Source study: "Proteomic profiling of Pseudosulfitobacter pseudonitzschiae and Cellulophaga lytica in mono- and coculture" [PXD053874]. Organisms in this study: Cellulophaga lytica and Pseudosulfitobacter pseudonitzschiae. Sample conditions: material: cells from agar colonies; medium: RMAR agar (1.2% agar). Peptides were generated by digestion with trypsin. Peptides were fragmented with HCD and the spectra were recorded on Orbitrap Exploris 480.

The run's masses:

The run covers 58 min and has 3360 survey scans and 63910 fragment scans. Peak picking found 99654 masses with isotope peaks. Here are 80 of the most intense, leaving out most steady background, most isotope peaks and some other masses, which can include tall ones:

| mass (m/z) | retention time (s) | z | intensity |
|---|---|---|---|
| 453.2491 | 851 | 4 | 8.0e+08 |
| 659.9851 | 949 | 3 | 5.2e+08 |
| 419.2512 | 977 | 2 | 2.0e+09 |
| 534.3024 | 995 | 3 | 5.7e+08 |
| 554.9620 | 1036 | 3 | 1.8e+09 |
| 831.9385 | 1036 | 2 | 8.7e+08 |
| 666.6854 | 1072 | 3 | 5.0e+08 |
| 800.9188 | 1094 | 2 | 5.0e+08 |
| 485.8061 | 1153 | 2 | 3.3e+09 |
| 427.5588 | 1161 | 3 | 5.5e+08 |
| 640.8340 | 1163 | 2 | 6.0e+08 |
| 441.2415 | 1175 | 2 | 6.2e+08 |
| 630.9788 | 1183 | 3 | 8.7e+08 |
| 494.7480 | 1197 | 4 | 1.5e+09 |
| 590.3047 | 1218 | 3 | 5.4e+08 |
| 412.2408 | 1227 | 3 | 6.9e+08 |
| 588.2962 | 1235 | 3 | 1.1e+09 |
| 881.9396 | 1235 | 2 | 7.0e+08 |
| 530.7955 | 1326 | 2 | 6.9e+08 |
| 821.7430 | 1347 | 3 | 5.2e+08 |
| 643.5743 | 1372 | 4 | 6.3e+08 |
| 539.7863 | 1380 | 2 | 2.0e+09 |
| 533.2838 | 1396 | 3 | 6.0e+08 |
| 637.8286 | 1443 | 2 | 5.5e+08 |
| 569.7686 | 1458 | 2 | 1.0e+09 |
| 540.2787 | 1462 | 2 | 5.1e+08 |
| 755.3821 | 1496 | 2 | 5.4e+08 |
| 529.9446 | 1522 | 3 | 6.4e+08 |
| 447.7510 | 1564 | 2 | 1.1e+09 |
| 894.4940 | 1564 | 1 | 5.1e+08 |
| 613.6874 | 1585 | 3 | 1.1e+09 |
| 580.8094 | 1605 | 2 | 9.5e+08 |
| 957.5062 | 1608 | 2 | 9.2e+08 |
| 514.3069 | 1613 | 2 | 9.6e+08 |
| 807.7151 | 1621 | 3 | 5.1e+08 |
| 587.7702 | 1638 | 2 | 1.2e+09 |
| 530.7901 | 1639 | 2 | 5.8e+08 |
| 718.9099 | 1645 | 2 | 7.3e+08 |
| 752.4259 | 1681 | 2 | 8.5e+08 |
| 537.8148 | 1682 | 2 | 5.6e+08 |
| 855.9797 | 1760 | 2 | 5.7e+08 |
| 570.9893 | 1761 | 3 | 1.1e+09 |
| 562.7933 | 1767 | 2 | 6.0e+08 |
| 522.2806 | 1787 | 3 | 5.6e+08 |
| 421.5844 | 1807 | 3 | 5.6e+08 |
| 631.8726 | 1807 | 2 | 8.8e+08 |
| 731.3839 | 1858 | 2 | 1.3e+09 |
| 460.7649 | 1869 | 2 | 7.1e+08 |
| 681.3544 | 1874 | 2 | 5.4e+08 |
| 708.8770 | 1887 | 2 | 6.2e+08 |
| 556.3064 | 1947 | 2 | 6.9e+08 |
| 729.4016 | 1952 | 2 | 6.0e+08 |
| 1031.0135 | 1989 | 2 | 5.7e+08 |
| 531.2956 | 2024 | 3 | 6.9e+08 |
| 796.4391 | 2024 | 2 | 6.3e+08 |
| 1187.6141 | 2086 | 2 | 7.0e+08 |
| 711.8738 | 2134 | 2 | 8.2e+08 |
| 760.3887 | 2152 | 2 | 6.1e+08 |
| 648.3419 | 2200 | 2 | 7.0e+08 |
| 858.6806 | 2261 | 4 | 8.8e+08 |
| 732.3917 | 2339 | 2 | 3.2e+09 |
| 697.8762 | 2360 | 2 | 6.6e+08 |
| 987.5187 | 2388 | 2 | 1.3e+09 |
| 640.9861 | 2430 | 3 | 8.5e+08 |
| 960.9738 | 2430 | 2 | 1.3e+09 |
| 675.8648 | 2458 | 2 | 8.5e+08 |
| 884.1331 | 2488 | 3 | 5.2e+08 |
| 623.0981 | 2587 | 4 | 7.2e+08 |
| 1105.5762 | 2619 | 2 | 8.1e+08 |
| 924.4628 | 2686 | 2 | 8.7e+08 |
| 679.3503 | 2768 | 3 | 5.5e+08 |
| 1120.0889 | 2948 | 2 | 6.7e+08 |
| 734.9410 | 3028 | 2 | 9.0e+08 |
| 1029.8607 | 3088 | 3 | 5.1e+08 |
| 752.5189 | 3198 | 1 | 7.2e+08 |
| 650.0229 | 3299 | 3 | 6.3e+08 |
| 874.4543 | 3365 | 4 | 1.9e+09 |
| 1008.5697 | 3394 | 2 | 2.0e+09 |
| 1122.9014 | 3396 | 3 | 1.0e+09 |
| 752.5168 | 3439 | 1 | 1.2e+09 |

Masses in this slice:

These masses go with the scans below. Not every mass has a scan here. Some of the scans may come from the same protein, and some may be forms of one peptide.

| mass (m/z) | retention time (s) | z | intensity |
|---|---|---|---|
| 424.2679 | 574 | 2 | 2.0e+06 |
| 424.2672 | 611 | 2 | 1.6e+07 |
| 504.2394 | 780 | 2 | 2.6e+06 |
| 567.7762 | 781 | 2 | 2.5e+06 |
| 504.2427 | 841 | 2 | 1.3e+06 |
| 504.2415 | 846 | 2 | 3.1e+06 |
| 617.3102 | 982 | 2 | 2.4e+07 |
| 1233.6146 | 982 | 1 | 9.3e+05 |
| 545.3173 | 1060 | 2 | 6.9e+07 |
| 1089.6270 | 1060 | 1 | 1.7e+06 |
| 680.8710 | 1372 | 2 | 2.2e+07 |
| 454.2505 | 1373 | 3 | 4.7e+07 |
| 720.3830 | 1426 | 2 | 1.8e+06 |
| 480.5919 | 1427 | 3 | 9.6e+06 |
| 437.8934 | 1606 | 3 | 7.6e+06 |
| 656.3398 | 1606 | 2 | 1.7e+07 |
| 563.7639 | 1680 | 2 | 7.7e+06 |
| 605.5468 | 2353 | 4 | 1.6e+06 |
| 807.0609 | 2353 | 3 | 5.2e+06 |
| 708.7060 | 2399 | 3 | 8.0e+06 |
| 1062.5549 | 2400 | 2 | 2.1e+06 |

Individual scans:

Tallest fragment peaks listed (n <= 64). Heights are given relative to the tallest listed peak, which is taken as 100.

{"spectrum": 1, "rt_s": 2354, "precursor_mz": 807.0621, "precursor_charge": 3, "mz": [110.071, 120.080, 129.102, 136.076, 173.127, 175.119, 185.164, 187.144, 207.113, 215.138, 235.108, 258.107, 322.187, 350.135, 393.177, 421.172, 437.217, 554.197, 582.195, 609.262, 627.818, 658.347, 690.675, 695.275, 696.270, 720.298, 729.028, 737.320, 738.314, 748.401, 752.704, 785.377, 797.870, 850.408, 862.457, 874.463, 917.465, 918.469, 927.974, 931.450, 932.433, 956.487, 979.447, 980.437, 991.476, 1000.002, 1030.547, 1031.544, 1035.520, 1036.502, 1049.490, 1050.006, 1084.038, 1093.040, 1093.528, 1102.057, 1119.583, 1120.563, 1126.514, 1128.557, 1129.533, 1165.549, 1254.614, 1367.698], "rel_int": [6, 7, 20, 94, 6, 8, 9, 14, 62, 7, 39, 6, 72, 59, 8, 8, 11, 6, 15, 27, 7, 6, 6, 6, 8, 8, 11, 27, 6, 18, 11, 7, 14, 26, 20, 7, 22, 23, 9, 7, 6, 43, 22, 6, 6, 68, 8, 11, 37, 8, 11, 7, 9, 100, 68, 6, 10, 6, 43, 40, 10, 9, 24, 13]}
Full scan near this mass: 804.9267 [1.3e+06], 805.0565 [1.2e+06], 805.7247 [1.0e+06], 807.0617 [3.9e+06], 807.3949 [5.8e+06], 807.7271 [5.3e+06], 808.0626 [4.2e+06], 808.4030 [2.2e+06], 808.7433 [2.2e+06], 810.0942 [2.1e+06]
Best candidate: YADASGMLDKLKFEIQGDDFR, almost certain
Source protein: DNA gyrase subunit B (gyrB, F0RGC0)
Ions assigned: y(19)^2 (1093.040) | immonium Y (136.076) | y(2) (322.187) | y(17)^2 (1000.002) | a(2) (207.113) | b(3) (350.135) | y(16)^2 (956.487) | y(9) (1126.514) | y(20)^2 (1128.557) | b(2) (235.108) | y(18)^2 (1035.520) | y(6) (737.320) | y(5) (609.262) | y(7) (850.408) | y(10) (1254.614) | y(8) (979.447) | y(14)^2 (862.457) | y(12)^2 (748.401) | y(11) (1367.698) | y(20)^3 (752.704) | y(19)^3 (729.028) | y(3) (437.217) | b(19)^2 (1049.490) | y(19)-H2O^2 (1084.038) | b(11) (1165.549) | y(15)^2 (927.974) | y(1) (175.119) | y(6)-NH3 (720.298) | a(4) (393.177) | b(4) (421.172) | b(7) (696.270) | immonium F (120.080) | b(14)^2 (785.377) | y(10)^2 (627.818) | internal ADA (258.107) | y(17)-NH3^2 (991.476)

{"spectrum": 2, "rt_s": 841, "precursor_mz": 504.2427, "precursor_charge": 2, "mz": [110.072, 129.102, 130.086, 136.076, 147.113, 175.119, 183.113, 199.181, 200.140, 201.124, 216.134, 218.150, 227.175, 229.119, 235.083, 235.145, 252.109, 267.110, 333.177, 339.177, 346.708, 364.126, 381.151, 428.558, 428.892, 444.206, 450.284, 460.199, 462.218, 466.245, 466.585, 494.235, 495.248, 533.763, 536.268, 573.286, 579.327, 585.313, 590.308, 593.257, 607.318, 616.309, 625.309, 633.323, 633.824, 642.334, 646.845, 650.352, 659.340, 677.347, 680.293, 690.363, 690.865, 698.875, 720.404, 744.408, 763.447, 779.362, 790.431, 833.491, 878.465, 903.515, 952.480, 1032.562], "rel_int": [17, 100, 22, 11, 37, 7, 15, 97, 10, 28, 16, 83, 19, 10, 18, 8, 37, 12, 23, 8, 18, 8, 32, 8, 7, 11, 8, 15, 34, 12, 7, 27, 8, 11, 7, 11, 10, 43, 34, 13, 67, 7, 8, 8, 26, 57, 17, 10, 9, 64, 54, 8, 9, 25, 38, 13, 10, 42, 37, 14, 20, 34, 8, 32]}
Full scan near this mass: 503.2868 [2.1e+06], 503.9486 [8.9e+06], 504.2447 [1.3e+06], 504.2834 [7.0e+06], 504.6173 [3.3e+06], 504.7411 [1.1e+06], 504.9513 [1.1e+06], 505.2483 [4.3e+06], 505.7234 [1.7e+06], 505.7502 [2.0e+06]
Best candidate: EVVSMEGEK, highly likely
Source protein: DNA gyrase subunit B (gyrB, F0RGC0)
Ions assigned: y(1)-H2O (129.102) | y(6) (680.293) | y(7) (779.362) | y(1) (147.113) | y(4) (462.218) | a(2) (201.124) | y(3) (333.177) | y(1)-NH3 (130.086) | y(5) (593.257) | y(4)-H2O (444.206) | b(2) (229.119)
Further peaks fit a co-eluting peptide: LINHEILSKEDAK (3+), giving y(2) (218.150) | b(2) (227.175) | b(5) (607.318) | y(6) (677.347) | b(6) (720.404) | y(7) (790.431) | b(7) (833.491) | y(8) (903.515) | y(9) (1032.562)

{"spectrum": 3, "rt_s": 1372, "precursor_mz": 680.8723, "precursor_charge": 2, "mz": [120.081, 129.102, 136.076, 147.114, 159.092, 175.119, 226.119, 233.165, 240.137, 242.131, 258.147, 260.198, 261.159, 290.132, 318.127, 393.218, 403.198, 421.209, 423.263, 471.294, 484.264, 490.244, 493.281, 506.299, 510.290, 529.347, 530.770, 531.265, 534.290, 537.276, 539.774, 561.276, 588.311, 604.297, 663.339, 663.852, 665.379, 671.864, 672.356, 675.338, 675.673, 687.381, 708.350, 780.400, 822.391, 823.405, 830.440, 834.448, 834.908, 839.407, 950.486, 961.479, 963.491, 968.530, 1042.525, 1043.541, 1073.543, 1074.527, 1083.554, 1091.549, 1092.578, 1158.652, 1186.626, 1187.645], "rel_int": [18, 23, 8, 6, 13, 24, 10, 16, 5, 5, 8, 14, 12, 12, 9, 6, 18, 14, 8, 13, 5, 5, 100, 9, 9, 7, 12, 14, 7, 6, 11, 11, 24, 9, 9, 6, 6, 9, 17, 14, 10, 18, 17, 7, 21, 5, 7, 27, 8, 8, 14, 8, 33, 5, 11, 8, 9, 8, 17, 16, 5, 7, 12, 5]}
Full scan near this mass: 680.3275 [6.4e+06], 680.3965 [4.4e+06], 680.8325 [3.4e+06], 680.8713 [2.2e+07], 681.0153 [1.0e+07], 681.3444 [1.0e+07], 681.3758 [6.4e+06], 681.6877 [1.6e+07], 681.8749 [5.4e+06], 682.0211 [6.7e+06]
Best candidate: FLDGNREQLIR, almost certain
Source protein: DNA gyrase subunit B (gyrB, F0RGC0)
Ions assigned: y(8)^2 (493.281) | y(1) (175.119) | immonium F (120.081) | p-NH3^2 (672.356) | y(9)-NH3 (1083.554) | a(2) (233.165) | b(10) (1186.626) | b(2) (261.159) | b(9) (1073.543) | p-H2O^2 (671.864) | y(4) (529.347) | b(9)^2 (537.276) | y(8)-NH3 (968.530)
Further peaks fit a co-eluting peptide: RFGEAFNKQEFVTTNPR (3+), giving b(4) (490.244) | b(5) (561.276) | y(5) (588.311) | y(6) (687.381) | b(6) (708.350) | b(7) (822.391) | y(7) (834.448) | b(8) (950.486) | y(8) (963.491) | y(9) (1091.549)

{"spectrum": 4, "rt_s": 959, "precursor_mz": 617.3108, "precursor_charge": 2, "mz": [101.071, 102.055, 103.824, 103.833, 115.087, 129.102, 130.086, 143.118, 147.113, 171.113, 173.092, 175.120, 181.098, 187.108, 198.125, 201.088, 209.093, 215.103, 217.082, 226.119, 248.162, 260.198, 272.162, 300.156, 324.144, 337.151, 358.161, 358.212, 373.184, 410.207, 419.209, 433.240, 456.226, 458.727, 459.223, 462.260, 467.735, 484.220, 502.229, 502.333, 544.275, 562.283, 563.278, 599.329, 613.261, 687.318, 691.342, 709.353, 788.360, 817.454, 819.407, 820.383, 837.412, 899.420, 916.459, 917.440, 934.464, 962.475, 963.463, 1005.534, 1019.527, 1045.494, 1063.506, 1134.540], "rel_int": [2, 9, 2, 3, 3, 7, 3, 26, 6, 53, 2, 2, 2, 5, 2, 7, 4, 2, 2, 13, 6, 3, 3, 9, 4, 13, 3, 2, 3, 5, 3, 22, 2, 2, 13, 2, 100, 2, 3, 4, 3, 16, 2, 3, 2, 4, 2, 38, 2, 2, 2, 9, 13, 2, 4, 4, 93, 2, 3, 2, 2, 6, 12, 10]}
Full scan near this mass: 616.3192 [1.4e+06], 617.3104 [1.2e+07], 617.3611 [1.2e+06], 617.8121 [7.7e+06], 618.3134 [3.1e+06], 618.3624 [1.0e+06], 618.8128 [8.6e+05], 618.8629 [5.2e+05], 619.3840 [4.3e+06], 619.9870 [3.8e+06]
Best candidate: VAEPQFEGQTK, almost certain
Source protein: DNA gyrase subunit B (gyrB, F0RGC0)
Ions assigned: y(8)^2 (467.735) | y(8) (934.464) | b(2) (171.113) | y(6) (709.353) | a(2) (143.118) | y(4) (433.240) | y(5) (562.283) | y(7) (837.412) | y(8)-NH3^2 (459.223) | internal PQ (226.119) | y(9) (1063.506) | y(10) (1134.540) | b(3) (300.156) | immonium E (102.055) | y(7)-NH3 (820.383) | internal AE (201.088) | y(1)-H2O (129.102) | y(1) (147.113) | y(9)-H2O (1045.494) | y(2) (248.162) | y(7)-H2O^2 (410.207) | y(8)-H2O (916.459) | y(8)-NH3 (917.440) | internal EPQF (502.229) | internal PQF (373.184) | y(5)-H2O (544.275) | y(1)-NH3 (130.086) | a(3) (272.162) | y(7)^2 (419.209) | immonium Q (101.071) | internal PQ-CO (198.125) | y(8)-H2O^2 (458.727) | y(7)-H2O (819.407) | y(6)-H2O (691.342) | internal AE-CO (173.092) | y(3)-H2O (358.212)

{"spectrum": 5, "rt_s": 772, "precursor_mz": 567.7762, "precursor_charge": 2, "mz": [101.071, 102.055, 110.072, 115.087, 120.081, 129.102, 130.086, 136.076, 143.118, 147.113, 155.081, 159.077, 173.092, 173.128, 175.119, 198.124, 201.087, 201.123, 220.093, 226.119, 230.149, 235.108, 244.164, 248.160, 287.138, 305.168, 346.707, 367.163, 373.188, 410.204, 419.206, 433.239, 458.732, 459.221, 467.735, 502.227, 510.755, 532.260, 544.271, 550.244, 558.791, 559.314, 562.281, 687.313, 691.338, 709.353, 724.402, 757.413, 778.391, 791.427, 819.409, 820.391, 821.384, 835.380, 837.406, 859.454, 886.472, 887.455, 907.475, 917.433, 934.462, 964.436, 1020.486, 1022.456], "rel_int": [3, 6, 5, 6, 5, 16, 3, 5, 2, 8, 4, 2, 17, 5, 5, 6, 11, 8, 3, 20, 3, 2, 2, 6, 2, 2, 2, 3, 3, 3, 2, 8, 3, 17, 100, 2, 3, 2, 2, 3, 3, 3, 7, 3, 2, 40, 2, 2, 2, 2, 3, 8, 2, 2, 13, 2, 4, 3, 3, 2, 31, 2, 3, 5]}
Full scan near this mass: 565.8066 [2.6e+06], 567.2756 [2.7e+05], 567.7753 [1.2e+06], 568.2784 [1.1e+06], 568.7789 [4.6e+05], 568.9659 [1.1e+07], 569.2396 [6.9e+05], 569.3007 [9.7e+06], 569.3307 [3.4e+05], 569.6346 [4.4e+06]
Against scan 4, this peptide measures about 99.07 Da lighter. The peaks in common include that scan's y(2), y(4), y(5), y(6), y(7), y(7)^2, y(8) and y(8)^2. Shifted by that mass: scan 4's b(3) to 201.087 (b(2) here).
Best candidate: AEPQFEGQTK, almost certain
Source protein: DNA gyrase subunit B (gyrB, F0RGC0)
Ions assigned: y(8)^2 (467.735) | y(6) (709.353) | y(8) (934.462) | internal PQ (226.119) | a(2) (173.092) | y(8)-NH3^2 (459.221) | y(1)-H2O (129.102) | y(7) (837.406) | b(2) (201.087) | y(7)-NH3 (820.391) | y(4) (433.239) | y(1) (147.113) | y(5) (562.281) | internal PQ-CO (198.124) | immonium E (102.055) | y(2) (248.160) | immonium F (120.081) | internal PQF (373.188) | immonium Q (101.071) | y(1)-NH3 (130.086) | y(8)-H2O^2 (458.732) | internal PQFEGQ (687.313) | y(7)-H2O^2 (410.204) | y(2)-H2O (230.149) | y(7)-H2O (819.409) | y(6)-H2O (691.338) | internal EPQF (502.227) | y(5)-H2O (544.271) | y(7)^2 (419.206) | y(8)-NH3 (917.433) | y(9)^2 (532.260)

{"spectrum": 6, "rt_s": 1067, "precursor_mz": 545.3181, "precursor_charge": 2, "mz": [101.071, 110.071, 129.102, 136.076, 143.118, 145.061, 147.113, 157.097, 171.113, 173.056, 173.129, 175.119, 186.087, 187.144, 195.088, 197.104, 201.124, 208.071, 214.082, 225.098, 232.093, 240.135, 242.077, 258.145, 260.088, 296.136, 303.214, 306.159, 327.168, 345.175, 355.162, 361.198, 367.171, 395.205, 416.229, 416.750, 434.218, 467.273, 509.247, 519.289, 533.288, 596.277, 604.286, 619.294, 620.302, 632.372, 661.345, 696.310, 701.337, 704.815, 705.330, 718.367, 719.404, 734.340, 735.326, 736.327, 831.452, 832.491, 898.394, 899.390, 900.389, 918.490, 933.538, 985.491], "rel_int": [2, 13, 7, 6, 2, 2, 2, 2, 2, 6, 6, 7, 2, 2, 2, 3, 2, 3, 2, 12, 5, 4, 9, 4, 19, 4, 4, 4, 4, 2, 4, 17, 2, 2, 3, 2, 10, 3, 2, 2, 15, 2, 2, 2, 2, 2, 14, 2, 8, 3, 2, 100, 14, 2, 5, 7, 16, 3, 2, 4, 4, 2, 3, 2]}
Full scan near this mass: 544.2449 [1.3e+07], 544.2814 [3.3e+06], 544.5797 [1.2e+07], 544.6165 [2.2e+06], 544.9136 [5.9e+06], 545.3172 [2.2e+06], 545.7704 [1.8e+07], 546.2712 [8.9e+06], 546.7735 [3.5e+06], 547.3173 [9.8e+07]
Best candidate: GVTISITDKR, highly likely
Source protein: DNA gyrase subunit B (gyrB, F0RGC0)
Ions assigned: y(6) (719.404) | a(2) (129.102) | y(1) (175.119) | b(3) (258.145) | y(2) (303.214) | b(3)-H2O (240.135) | y(8) (933.538) | y(7) (832.491) | y(8)^2 (467.273) | y(5) (632.372) | b(2) (157.097) | y(7)^2 (416.750) | y(4) (519.289)
Further peaks fit a co-eluting peptide: DGSIGQVQMR (2+), giving b(2) (173.056) | b(3) (260.088) | y(2) (306.159) | y(3) (434.218) | y(4) (533.288) | y(5) (661.345) | y(6) (718.367) | y(7) (831.452) | y(8) (918.490)

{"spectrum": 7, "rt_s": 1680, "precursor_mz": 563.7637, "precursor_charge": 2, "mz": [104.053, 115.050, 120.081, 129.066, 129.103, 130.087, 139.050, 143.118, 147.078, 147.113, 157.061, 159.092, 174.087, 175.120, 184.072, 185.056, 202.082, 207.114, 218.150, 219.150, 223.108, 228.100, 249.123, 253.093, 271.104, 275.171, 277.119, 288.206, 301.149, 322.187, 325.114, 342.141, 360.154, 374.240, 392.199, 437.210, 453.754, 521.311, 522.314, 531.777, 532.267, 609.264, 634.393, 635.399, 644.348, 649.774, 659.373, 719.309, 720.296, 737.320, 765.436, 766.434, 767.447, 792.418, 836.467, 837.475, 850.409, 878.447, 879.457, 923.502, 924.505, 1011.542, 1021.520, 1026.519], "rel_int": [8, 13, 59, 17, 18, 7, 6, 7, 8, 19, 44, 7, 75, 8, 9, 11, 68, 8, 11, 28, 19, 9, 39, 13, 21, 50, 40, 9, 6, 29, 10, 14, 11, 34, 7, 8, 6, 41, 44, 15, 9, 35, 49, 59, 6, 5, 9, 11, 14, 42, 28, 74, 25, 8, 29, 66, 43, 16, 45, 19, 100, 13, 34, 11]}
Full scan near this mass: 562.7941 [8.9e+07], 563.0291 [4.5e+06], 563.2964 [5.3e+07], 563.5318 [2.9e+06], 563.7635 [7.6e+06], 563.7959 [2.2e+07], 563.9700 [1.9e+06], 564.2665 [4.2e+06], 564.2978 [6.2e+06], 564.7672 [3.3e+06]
Relative to scan 1, the neutral mass is about 1292.65 Da lighter. Shared peaks include scan 1's y(1), y(2), y(3), y(5), y(6) and y(7).
Best candidate: FEIQGDDFR, almost certain
Source protein: DNA gyrase subunit B (gyrB, F0RGC0)
Ions assigned: immonium F (120.081) | y(7) (850.409) | y(6) (737.320) | b(2) (277.119) | a(2) (249.123) | y(5) (609.264) | y(2) (322.187) | y(6)-NH3 (720.296) | y(6)-H2O^2 (360.154) | y(6)-H2O (719.309) | y(3) (437.210) | y(1) (175.120)
Further peaks fit a co-eluting peptide: NSSAMLFVGAK (2+), giving y(1) (147.113) | b(2) (202.082) | y(2) (218.150) | y(3) (275.171) | y(4) (374.240) | y(5) (521.311) | y(6) (634.393) | y(7) (765.436) | y(8) (836.467) | y(9) (923.502)

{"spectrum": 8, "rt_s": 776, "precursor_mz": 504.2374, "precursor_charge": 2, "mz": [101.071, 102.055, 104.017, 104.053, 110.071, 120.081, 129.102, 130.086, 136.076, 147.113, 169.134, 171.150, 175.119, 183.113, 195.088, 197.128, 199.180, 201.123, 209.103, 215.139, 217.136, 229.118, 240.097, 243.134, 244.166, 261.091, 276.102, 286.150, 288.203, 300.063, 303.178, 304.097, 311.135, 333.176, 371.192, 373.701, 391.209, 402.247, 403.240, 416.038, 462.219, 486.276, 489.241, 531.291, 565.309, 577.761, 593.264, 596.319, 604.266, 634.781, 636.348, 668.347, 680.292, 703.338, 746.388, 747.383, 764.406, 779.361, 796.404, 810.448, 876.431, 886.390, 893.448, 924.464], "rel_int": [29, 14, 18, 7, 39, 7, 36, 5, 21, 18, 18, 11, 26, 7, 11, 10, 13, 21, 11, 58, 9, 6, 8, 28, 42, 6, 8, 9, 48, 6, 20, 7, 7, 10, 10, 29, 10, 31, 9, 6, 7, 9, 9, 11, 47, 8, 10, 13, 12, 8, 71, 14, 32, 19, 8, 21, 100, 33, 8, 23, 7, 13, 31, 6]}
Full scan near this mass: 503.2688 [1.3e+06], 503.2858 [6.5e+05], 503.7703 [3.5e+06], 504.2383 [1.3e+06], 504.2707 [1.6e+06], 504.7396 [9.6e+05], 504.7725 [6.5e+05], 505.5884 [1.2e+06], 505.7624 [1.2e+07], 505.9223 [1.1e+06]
The same precursor as scan 2. Recurring here: that scan's b(2), y(1), y(3), y(4), y(5), y(6) and y(7).
Best candidate: EVVSMEGEK, highly likely
Source protein: DNA gyrase subunit B (gyrB, F0RGC0)
Ions assigned: y(1)-H2O (129.102) | y(7) (779.361) | y(6) (680.292) | a(2) (201.123) | y(1) (147.113) | a(1) (102.055) | y(3) (333.176) | y(5) (593.264) | immonium M (104.053) | y(4) (462.219) | b(2) (229.118) | y(1)-NH3 (130.086)
Further peaks fit a co-eluting peptide: LEQAYVQR (2+), giving y(1) (175.119) | b(2) (243.134) | y(2) (303.178) | b(3) (371.192) | y(3) (402.247) | y(4) (565.309) | y(5) (636.348) | y(6) (764.406) | y(7) (893.448)

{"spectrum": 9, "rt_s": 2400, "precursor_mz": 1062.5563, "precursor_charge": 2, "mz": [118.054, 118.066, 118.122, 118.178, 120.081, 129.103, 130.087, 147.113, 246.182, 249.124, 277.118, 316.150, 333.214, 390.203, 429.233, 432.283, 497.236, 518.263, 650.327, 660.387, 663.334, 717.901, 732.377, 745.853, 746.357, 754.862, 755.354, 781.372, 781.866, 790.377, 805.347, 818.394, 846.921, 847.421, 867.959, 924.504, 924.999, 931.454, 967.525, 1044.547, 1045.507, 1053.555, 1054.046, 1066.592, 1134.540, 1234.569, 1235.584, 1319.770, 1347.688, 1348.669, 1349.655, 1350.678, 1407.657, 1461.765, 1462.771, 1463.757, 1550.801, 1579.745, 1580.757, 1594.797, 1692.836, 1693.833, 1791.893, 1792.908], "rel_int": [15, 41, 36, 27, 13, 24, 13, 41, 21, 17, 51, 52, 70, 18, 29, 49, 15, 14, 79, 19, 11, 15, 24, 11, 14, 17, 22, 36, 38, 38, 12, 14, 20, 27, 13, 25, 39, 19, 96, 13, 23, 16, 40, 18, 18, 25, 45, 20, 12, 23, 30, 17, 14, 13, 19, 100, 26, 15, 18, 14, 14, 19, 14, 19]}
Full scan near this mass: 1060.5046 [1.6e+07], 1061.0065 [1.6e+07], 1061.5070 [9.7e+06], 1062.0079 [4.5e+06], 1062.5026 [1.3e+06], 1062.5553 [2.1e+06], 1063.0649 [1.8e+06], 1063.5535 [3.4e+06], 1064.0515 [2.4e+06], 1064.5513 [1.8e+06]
Best candidate: FEIQGDDFREGLTAIVSVK, almost certain
Source protein: DNA gyrase subunit B (gyrB, F0RGC0)
Ions assigned: y(3) (333.214) | b(2) (277.118) | y(4) (432.283) | y(1) (147.113) | p-NH3^2 (1054.046) | y(17)^2+i (924.999) | b(14)-NH3^2 (781.866) | b(14)^2 (790.377) | b(14)-H2O^2 (781.372) | b(15)^2+i (847.421) | y(17)^2 (924.504) | y(1)-H2O (129.103) | y(2) (246.182) | b(15)^2 (846.921) | y(12) (1319.770) | b(16)+i (1792.908) | b(17)-NH3^2 (931.454) | b(15)+i (1693.833) | y(12)^2 (660.387) | b(14)+i (1580.757) | b(3) (390.203) | a(2) (249.124) | b(13)^2 (754.862) | p-H2O^2 (1053.555) | b(14) (1579.745) | y(13)^2 (717.901) | b(16) (1791.893) | b(12) (1407.657) | b(4) (518.263) | b(13)-H2O^2+i (746.357) | b(15) (1692.836) | y(1)-NH3 (130.087) | immonium F (120.081) | y(16)^2 (867.959) | b(7) (805.347) | b(13)-H2O^2 (745.853)

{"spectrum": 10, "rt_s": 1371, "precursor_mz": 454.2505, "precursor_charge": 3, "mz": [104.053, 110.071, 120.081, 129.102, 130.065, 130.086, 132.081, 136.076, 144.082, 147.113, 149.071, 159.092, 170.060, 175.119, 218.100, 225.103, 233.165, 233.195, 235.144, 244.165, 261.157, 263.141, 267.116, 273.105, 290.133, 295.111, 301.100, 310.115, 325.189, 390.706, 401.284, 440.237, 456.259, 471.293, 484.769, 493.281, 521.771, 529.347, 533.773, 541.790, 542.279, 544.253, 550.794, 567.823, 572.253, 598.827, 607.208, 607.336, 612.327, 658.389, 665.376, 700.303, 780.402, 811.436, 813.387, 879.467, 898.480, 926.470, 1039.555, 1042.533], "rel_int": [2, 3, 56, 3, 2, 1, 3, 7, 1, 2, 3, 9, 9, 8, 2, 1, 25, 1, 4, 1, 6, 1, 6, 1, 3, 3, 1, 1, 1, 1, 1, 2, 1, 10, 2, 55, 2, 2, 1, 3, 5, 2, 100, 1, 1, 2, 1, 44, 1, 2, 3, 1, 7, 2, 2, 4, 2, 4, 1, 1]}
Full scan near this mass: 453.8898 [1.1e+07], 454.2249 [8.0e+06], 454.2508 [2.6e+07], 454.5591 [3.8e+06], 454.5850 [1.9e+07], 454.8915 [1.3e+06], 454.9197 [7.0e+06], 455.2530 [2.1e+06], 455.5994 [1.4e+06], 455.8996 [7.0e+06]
Same neutral mass as scan 3, at another charge and at about the same time. Shared peaks include scan 3's b(2), y(1), y(4) and y(8)^2.
Best candidate: FLDGNREQLIR, almost certain
Source protein: DNA gyrase subunit B (gyrB, F0RGC0)
Ions assigned: y(9)^2 (550.794) | immonium F (120.081) | y(8)^2 (493.281) | y(10)^2 (607.336) | a(2) (233.165) | y(1) (175.119) | b(2) (261.157) | y(9)-NH3^2 (542.279) | y(9)-H2O^2 (541.790) | y(4) (529.347) | y(5) (658.389) | y(10)-NH3^2 (598.827) | y(8)-NH3^2 (484.769) | y(3) (401.284) | y(7)-NH3^2 (456.259)
Further peaks fit a co-eluting peptide: WMYVDGHPINK (3+), giving y(1) (147.113) | y(4) (471.293) | y(6) (665.376) | y(7) (780.402) | y(8) (879.467) | y(9) (1042.533)

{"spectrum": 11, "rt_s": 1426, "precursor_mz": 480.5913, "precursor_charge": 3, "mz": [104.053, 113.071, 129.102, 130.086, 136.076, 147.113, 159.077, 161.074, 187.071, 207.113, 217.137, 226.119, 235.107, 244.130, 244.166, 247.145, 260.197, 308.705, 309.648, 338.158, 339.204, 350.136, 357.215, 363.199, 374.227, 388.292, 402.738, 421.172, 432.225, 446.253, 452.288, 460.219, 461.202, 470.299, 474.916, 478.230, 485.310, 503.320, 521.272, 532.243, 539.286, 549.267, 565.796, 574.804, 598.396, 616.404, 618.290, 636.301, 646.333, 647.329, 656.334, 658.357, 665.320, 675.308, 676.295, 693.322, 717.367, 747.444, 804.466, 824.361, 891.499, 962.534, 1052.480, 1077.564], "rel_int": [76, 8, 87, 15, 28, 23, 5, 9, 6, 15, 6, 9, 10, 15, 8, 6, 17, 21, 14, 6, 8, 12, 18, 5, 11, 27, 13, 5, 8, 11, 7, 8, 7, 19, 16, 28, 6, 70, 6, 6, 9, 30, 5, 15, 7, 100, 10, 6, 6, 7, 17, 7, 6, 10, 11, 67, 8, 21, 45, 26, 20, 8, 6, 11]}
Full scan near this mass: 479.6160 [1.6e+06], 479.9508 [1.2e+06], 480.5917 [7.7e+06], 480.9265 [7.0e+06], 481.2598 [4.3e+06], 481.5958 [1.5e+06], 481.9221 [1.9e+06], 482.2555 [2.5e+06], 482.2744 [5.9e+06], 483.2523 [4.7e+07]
Best candidate: KYADASGMLDKLK, almost certain
Source protein: DNA gyrase subunit B (gyrB, F0RGC0)
Ions assigned: y(5) (616.404) | y(1)-H2O (129.102) | immonium M (104.053) | y(4) (503.320) | b(7) (693.322) | y(7) (804.466) | b(5) (549.267) | immonium Y (136.076) | b(4) (478.230) | y(3) (388.292) | b(8) (824.361) | y(1) (147.113) | y(6) (747.444) | y(5)^2 (308.705) | y(8) (891.499) | internal LDKL (470.299) | internal LDK (357.215) | y(12)^2 (656.334) | y(2) (260.197) | p-NH3^3 (474.916) | internal DK (244.130) | y(11)^2 (574.804) | y(1)-NH3 (130.086) | internal YA-CO (207.113) | b(6)-H2O^2 (309.648) | y(7)^2 (402.738) | internal YAD (350.136) | y(10) (1077.564) | y(8)^2 (446.253) | b(7)-NH3 (676.295) | y(6)^2 (374.227) | b(7)-H2O (675.308) | b(6)-H2O (618.290) | internal YA (235.107) | y(10)^2 (539.286) | y(9) (962.534) | b(4)-H2O (460.219) | b(12)^2 (647.329) | b(4)-NH3 (461.202) | y(5)-H2O (598.396) | b(6) (636.301) | y(4)-H2O (485.310) | b(10) (1052.480) | b(7)-H2O^2 (338.158) | b(5)-NH3 (532.243) | a(5) (521.272) | internal AD (187.071) | internal YADA (421.172) | y(11)-H2O^2 (565.796) | b(3) (363.199) | internal AS (159.077)

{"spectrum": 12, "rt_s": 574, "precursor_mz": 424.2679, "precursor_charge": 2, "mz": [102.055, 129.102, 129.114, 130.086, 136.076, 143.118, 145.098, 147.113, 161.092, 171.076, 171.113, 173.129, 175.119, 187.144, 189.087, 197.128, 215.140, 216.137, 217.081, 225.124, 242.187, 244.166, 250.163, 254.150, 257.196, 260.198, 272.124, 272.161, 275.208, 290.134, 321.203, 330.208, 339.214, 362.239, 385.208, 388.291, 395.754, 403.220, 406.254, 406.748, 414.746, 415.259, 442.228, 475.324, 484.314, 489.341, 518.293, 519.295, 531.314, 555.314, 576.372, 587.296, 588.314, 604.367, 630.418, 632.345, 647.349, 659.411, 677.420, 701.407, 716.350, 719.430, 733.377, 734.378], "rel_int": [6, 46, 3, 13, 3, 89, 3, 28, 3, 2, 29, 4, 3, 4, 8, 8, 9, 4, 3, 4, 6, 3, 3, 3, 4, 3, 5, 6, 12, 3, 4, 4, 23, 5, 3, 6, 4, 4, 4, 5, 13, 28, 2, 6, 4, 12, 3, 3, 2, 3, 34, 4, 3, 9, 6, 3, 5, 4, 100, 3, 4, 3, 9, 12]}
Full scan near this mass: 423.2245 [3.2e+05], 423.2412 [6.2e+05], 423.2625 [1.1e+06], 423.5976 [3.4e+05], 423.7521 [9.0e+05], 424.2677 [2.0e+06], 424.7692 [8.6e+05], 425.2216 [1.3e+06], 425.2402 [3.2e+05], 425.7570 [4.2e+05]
Best candidate: GLTSTLKK, almost certain
Source protein: DNA gyrase subunit B (gyrB, F0RGC0)
Ions assigned: y(6) (677.420) | a(2) (143.118) | y(1)-H2O (129.102) | y(5) (576.372) | b(2) (171.113) | y(1) (147.113) | p-H2O^2 (415.259) | y(6)^2 (339.214) | y(1)-NH3 (130.086) | y(4) (489.341) | y(2) (275.208) | internal LT (215.140) | internal TS (189.087) | internal LT-H2O (197.128) | b(3) (272.161) | y(3) (388.291) | internal LK (242.187) | internal TST-H2O (272.124) | y(6)-H2O^2 (330.208) | y(6)-H2O (659.411) | internal LT-CO (187.144) | y(2)-H2O (257.196) | y(7)^2 (395.754) | internal LTST (403.220) | internal TST (290.134) | internal TS-CO (161.092) | a(3) (244.166) | b(3)-H2O (254.150) | b(6)-H2O (555.314) | internal TS-H2O (171.076) | b(5)-H2O (442.228)

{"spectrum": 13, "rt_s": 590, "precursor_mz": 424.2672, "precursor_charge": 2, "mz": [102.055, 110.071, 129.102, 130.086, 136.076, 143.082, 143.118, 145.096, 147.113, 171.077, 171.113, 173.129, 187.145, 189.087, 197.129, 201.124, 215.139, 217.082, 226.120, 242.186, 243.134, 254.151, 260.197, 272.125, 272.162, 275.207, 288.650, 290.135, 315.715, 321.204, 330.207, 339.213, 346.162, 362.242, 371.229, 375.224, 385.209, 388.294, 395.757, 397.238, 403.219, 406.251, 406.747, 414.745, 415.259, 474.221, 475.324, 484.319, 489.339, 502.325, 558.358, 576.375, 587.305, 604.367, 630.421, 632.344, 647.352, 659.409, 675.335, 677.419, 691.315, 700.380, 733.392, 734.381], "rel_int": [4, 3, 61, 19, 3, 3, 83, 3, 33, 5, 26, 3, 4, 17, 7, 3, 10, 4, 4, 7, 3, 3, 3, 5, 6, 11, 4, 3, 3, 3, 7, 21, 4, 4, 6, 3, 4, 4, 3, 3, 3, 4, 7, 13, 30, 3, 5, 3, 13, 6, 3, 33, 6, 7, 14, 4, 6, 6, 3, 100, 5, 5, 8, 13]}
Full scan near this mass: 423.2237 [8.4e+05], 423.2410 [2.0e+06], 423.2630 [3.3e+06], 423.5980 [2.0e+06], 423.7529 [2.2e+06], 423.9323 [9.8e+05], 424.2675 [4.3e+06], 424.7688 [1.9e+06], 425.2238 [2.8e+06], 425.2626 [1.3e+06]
The same precursor as scan 12 and at about the same time. Shared peaks include that scan's y(1), y(2), y(3), y(4), y(5), y(6), y(6)^2 and y(7)^2.
Best candidate: GLTSTLKK, almost certain
Source protein: DNA gyrase subunit B (gyrB, F0RGC0)
Ions assigned: y(6) (677.419) | a(2) (143.118) | y(1)-H2O (129.102) | y(1) (147.113) | y(5) (576.375) | p-H2O^2 (415.259) | b(2) (171.113) | y(6)^2 (339.213) | y(1)-NH3 (130.086) | internal TS (189.087) | y(4) (489.339) | y(2) (275.207) | internal LT (215.139) | internal LT-H2O (197.129) | y(6)-H2O^2 (330.207) | internal LK (242.186) | y(6)-H2O (659.409) | b(3) (272.162) | internal TST-H2O (272.125) | internal TS-H2O (171.077) | internal LT-CO (187.145) | y(3) (388.294) | internal TST (290.135) | y(7)^2 (395.757) | y(5)-H2O (558.358) | internal LTST (403.219) | b(3)-H2O (254.151)

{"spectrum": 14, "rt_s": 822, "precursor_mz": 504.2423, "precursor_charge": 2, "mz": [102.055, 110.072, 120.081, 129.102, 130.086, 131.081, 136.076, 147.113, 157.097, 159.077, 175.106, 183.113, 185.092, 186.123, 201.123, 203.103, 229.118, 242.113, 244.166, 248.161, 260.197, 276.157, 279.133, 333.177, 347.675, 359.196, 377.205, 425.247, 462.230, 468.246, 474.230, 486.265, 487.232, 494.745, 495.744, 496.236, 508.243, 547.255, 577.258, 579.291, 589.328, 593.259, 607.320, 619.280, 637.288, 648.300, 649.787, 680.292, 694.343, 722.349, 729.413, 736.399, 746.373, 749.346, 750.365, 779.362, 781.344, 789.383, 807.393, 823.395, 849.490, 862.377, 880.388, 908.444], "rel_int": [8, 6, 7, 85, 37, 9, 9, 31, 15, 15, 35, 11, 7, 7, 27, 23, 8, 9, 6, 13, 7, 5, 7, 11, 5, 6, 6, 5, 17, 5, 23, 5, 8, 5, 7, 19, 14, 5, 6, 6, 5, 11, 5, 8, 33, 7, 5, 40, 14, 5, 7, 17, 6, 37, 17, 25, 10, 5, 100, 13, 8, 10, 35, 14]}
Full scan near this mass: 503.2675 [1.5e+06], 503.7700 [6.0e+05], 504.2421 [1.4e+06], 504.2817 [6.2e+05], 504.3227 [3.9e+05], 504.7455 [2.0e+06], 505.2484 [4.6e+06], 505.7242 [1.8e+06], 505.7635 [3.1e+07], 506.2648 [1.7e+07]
The same precursor as scan 2 and at about the same time. The peaks in common include scan 2's b(2), y(1), y(3), y(5), y(6) and y(7).
Best candidate: EVVSMEGEK, highly likely
Source protein: DNA gyrase subunit B (gyrB, F0RGC0)
Ions assigned: y(1)-H2O (129.102) | y(6) (680.292) | y(1)-NH3 (130.086) | y(1) (147.113) | a(2) (201.123) | y(7) (779.362) | y(5) (593.259) | y(3) (333.177) | a(1) (102.055) | b(2) (229.118) | y(2) (276.157)

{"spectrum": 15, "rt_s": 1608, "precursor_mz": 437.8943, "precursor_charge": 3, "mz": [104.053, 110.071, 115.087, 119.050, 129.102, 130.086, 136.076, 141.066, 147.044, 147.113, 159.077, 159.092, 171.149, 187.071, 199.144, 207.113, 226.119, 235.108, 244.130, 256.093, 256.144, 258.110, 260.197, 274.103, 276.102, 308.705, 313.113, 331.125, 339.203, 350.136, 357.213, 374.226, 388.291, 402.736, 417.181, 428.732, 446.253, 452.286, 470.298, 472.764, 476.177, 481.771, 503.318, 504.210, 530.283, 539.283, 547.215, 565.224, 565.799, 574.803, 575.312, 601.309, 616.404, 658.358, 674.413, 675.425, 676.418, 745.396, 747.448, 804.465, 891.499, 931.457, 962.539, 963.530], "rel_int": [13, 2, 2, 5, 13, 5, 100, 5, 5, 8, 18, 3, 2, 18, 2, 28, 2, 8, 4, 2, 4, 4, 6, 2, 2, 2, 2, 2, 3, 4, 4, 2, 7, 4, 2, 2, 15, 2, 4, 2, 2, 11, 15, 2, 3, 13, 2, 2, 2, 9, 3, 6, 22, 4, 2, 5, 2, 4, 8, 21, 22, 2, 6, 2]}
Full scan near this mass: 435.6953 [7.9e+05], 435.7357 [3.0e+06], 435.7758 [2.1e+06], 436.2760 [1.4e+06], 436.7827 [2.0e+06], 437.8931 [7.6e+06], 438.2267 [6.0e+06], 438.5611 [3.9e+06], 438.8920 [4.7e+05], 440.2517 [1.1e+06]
Compared with scan 11, the neutral mass is about 128.09 Da lighter. Recurring here: scan 11's y(6)^2, y(7), y(7)^2, y(8), y(8)^2, y(9), y(10)^2 and y(11)^2. Shifted by that mass: that scan's b(3) to 235.108 (b(2) here), b(4) to 350.136 (b(3) here), b(7) to 565.224 (b(6) here).
Best candidate: YADASGMLDKLK, almost certain
Source protein: DNA gyrase subunit B (gyrB, F0RGC0)
Ions assigned: immonium Y (136.076) | a(2) (207.113) | y(8) (891.499) | y(5) (616.404) | y(7) (804.465) | internal AD (187.071) | internal AS (159.077) | y(4) (503.318) | y(8)^2 (446.253) | y(10)^2 (539.283) | y(1)-H2O (129.102) | immonium M (104.053) | y(9)^2 (481.771) | y(11)^2 (574.803) | y(1) (147.113) | y(6) (747.448) | b(2) (235.108) | y(3) (388.291) | y(9) (962.539) | y(2) (260.197) | y(1)-NH3 (130.086) | internal AS-H2O (141.066) | internal LDK (357.213) | b(3) (350.136) | internal ADA (258.110) | internal LDKL (470.298) | internal DK (244.130) | y(7)^2 (402.736) | y(10)-H2O^2 (530.283) | internal SGM (276.102) | internal DAS (274.103) | b(6) (565.224) | y(11)-H2O^2 (565.799) | y(6)^2 (374.226) | internal DAS-H2O (256.093) | y(5)^2 (308.705) | internal DASG (331.125) | y(9)-H2O^2 (472.764) | internal GMLD (417.181) | b(6)-H2O (547.215)

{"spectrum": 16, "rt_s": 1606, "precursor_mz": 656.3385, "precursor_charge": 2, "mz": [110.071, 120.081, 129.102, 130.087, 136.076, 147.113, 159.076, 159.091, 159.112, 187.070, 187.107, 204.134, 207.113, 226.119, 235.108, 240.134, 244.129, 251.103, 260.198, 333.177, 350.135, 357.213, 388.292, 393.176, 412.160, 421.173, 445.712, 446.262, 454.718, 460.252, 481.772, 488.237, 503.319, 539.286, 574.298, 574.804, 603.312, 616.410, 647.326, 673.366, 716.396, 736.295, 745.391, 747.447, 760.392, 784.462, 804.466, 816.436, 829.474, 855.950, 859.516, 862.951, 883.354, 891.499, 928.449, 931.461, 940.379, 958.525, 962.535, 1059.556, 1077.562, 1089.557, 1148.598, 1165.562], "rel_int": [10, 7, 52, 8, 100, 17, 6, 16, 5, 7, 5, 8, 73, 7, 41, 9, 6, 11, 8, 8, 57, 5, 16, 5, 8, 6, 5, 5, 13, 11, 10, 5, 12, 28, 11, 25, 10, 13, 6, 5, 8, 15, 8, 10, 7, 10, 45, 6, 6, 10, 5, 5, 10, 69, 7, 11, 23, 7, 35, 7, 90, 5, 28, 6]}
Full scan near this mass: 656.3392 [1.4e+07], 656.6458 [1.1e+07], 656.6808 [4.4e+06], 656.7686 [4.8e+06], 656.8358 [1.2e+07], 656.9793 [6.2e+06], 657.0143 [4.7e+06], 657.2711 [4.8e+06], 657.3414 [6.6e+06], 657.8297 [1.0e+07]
The same neutral mass as scan 15, at another charge and at about the same time. The peaks in common include scan 15's y(5), y(6), y(7), y(8), y(9), y(9)^2, y(10)^2 and y(11)^2.
Best candidate: YADASGMLDKLK, almost certain
Source protein: DNA gyrase subunit B (gyrB, F0RGC0)
Ions assigned: immonium Y (136.076) | y(10) (1077.562) | a(2) (207.113) | y(8) (891.499) | b(3) (350.135) | y(1)-H2O (129.102) | y(7) (804.466) | b(2) (235.108) | y(9) (962.535) | y(11) (1148.598) | y(10)^2 (539.286) | y(11)^2 (574.804) | y(1) (147.113) | y(3) (388.292) | y(5) (616.410) | y(4) (503.319) | y(9)^2 (481.772) | y(6) (747.447) | y(2) (260.198) | y(1)-NH3 (130.087) | internal AD (187.070) | y(10)-H2O (1059.556) | internal DK (244.129) | b(11) (1165.562) | internal AS (159.076) | b(4) (421.173) | p-H2O^2 (647.326) | internal LDK (357.213) | a(4) (393.176)
Further peaks fit a co-eluting peptide: EKANVISHMELIGNVEGK (3+), giving y(2) (204.134) | y(3) (333.177) | y(6) (603.312) | y(7) (716.396) | y(8) (829.474) | y(9) (958.525) | y(10) (1089.557)

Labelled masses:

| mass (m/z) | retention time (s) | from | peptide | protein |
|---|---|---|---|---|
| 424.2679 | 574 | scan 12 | GLTSTLKK | gyrB |
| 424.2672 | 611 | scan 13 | GLTSTLKK | gyrB |
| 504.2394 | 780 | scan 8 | EVVSMEGEK | gyrB |
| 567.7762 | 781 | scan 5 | AEPQFEGQTK | gyrB |
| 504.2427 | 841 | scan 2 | EVVSMEGEK | gyrB |
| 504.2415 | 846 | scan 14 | EVVSMEGEK | gyrB |
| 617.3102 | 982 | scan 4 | VAEPQFEGQTK | gyrB |
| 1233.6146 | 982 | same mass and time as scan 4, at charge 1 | VAEPQFEGQTK | gyrB |
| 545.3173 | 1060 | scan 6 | GVTISITDKR | gyrB |
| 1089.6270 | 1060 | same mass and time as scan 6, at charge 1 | GVTISITDKR | gyrB |
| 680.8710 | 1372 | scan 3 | FLDGNREQLIR | gyrB |
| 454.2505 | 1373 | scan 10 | FLDGNREQLIR | gyrB |
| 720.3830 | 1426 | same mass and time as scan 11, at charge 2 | KYADASGMLDKLK | gyrB |
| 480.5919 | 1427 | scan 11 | KYADASGMLDKLK | gyrB |
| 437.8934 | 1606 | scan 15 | YADASGMLDKLK | gyrB |
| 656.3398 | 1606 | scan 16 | YADASGMLDKLK | gyrB |
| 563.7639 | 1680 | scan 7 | FEIQGDDFR | gyrB |
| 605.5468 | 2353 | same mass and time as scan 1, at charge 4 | YADASGMLDKLKFEIQGDDFR | gyrB |
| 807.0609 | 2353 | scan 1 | YADASGMLDKLKFEIQGDDFR | gyrB |
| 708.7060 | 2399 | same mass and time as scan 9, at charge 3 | FEIQGDDFREGLTAIVSVK | gyrB |
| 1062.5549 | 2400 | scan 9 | FEIQGDDFREGLTAIVSVK | gyrB |

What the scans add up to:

- Scans 1, 2, 3, 4, 5, 6, 7, 8, 9, 10, 11, 12, 13, 14, 15 and 16: 11 peptides of DNA gyrase subunit B (gyrB, F0RGC0). These scans cover residues 204-213, 238-257 and 298-347 of its 646 residues.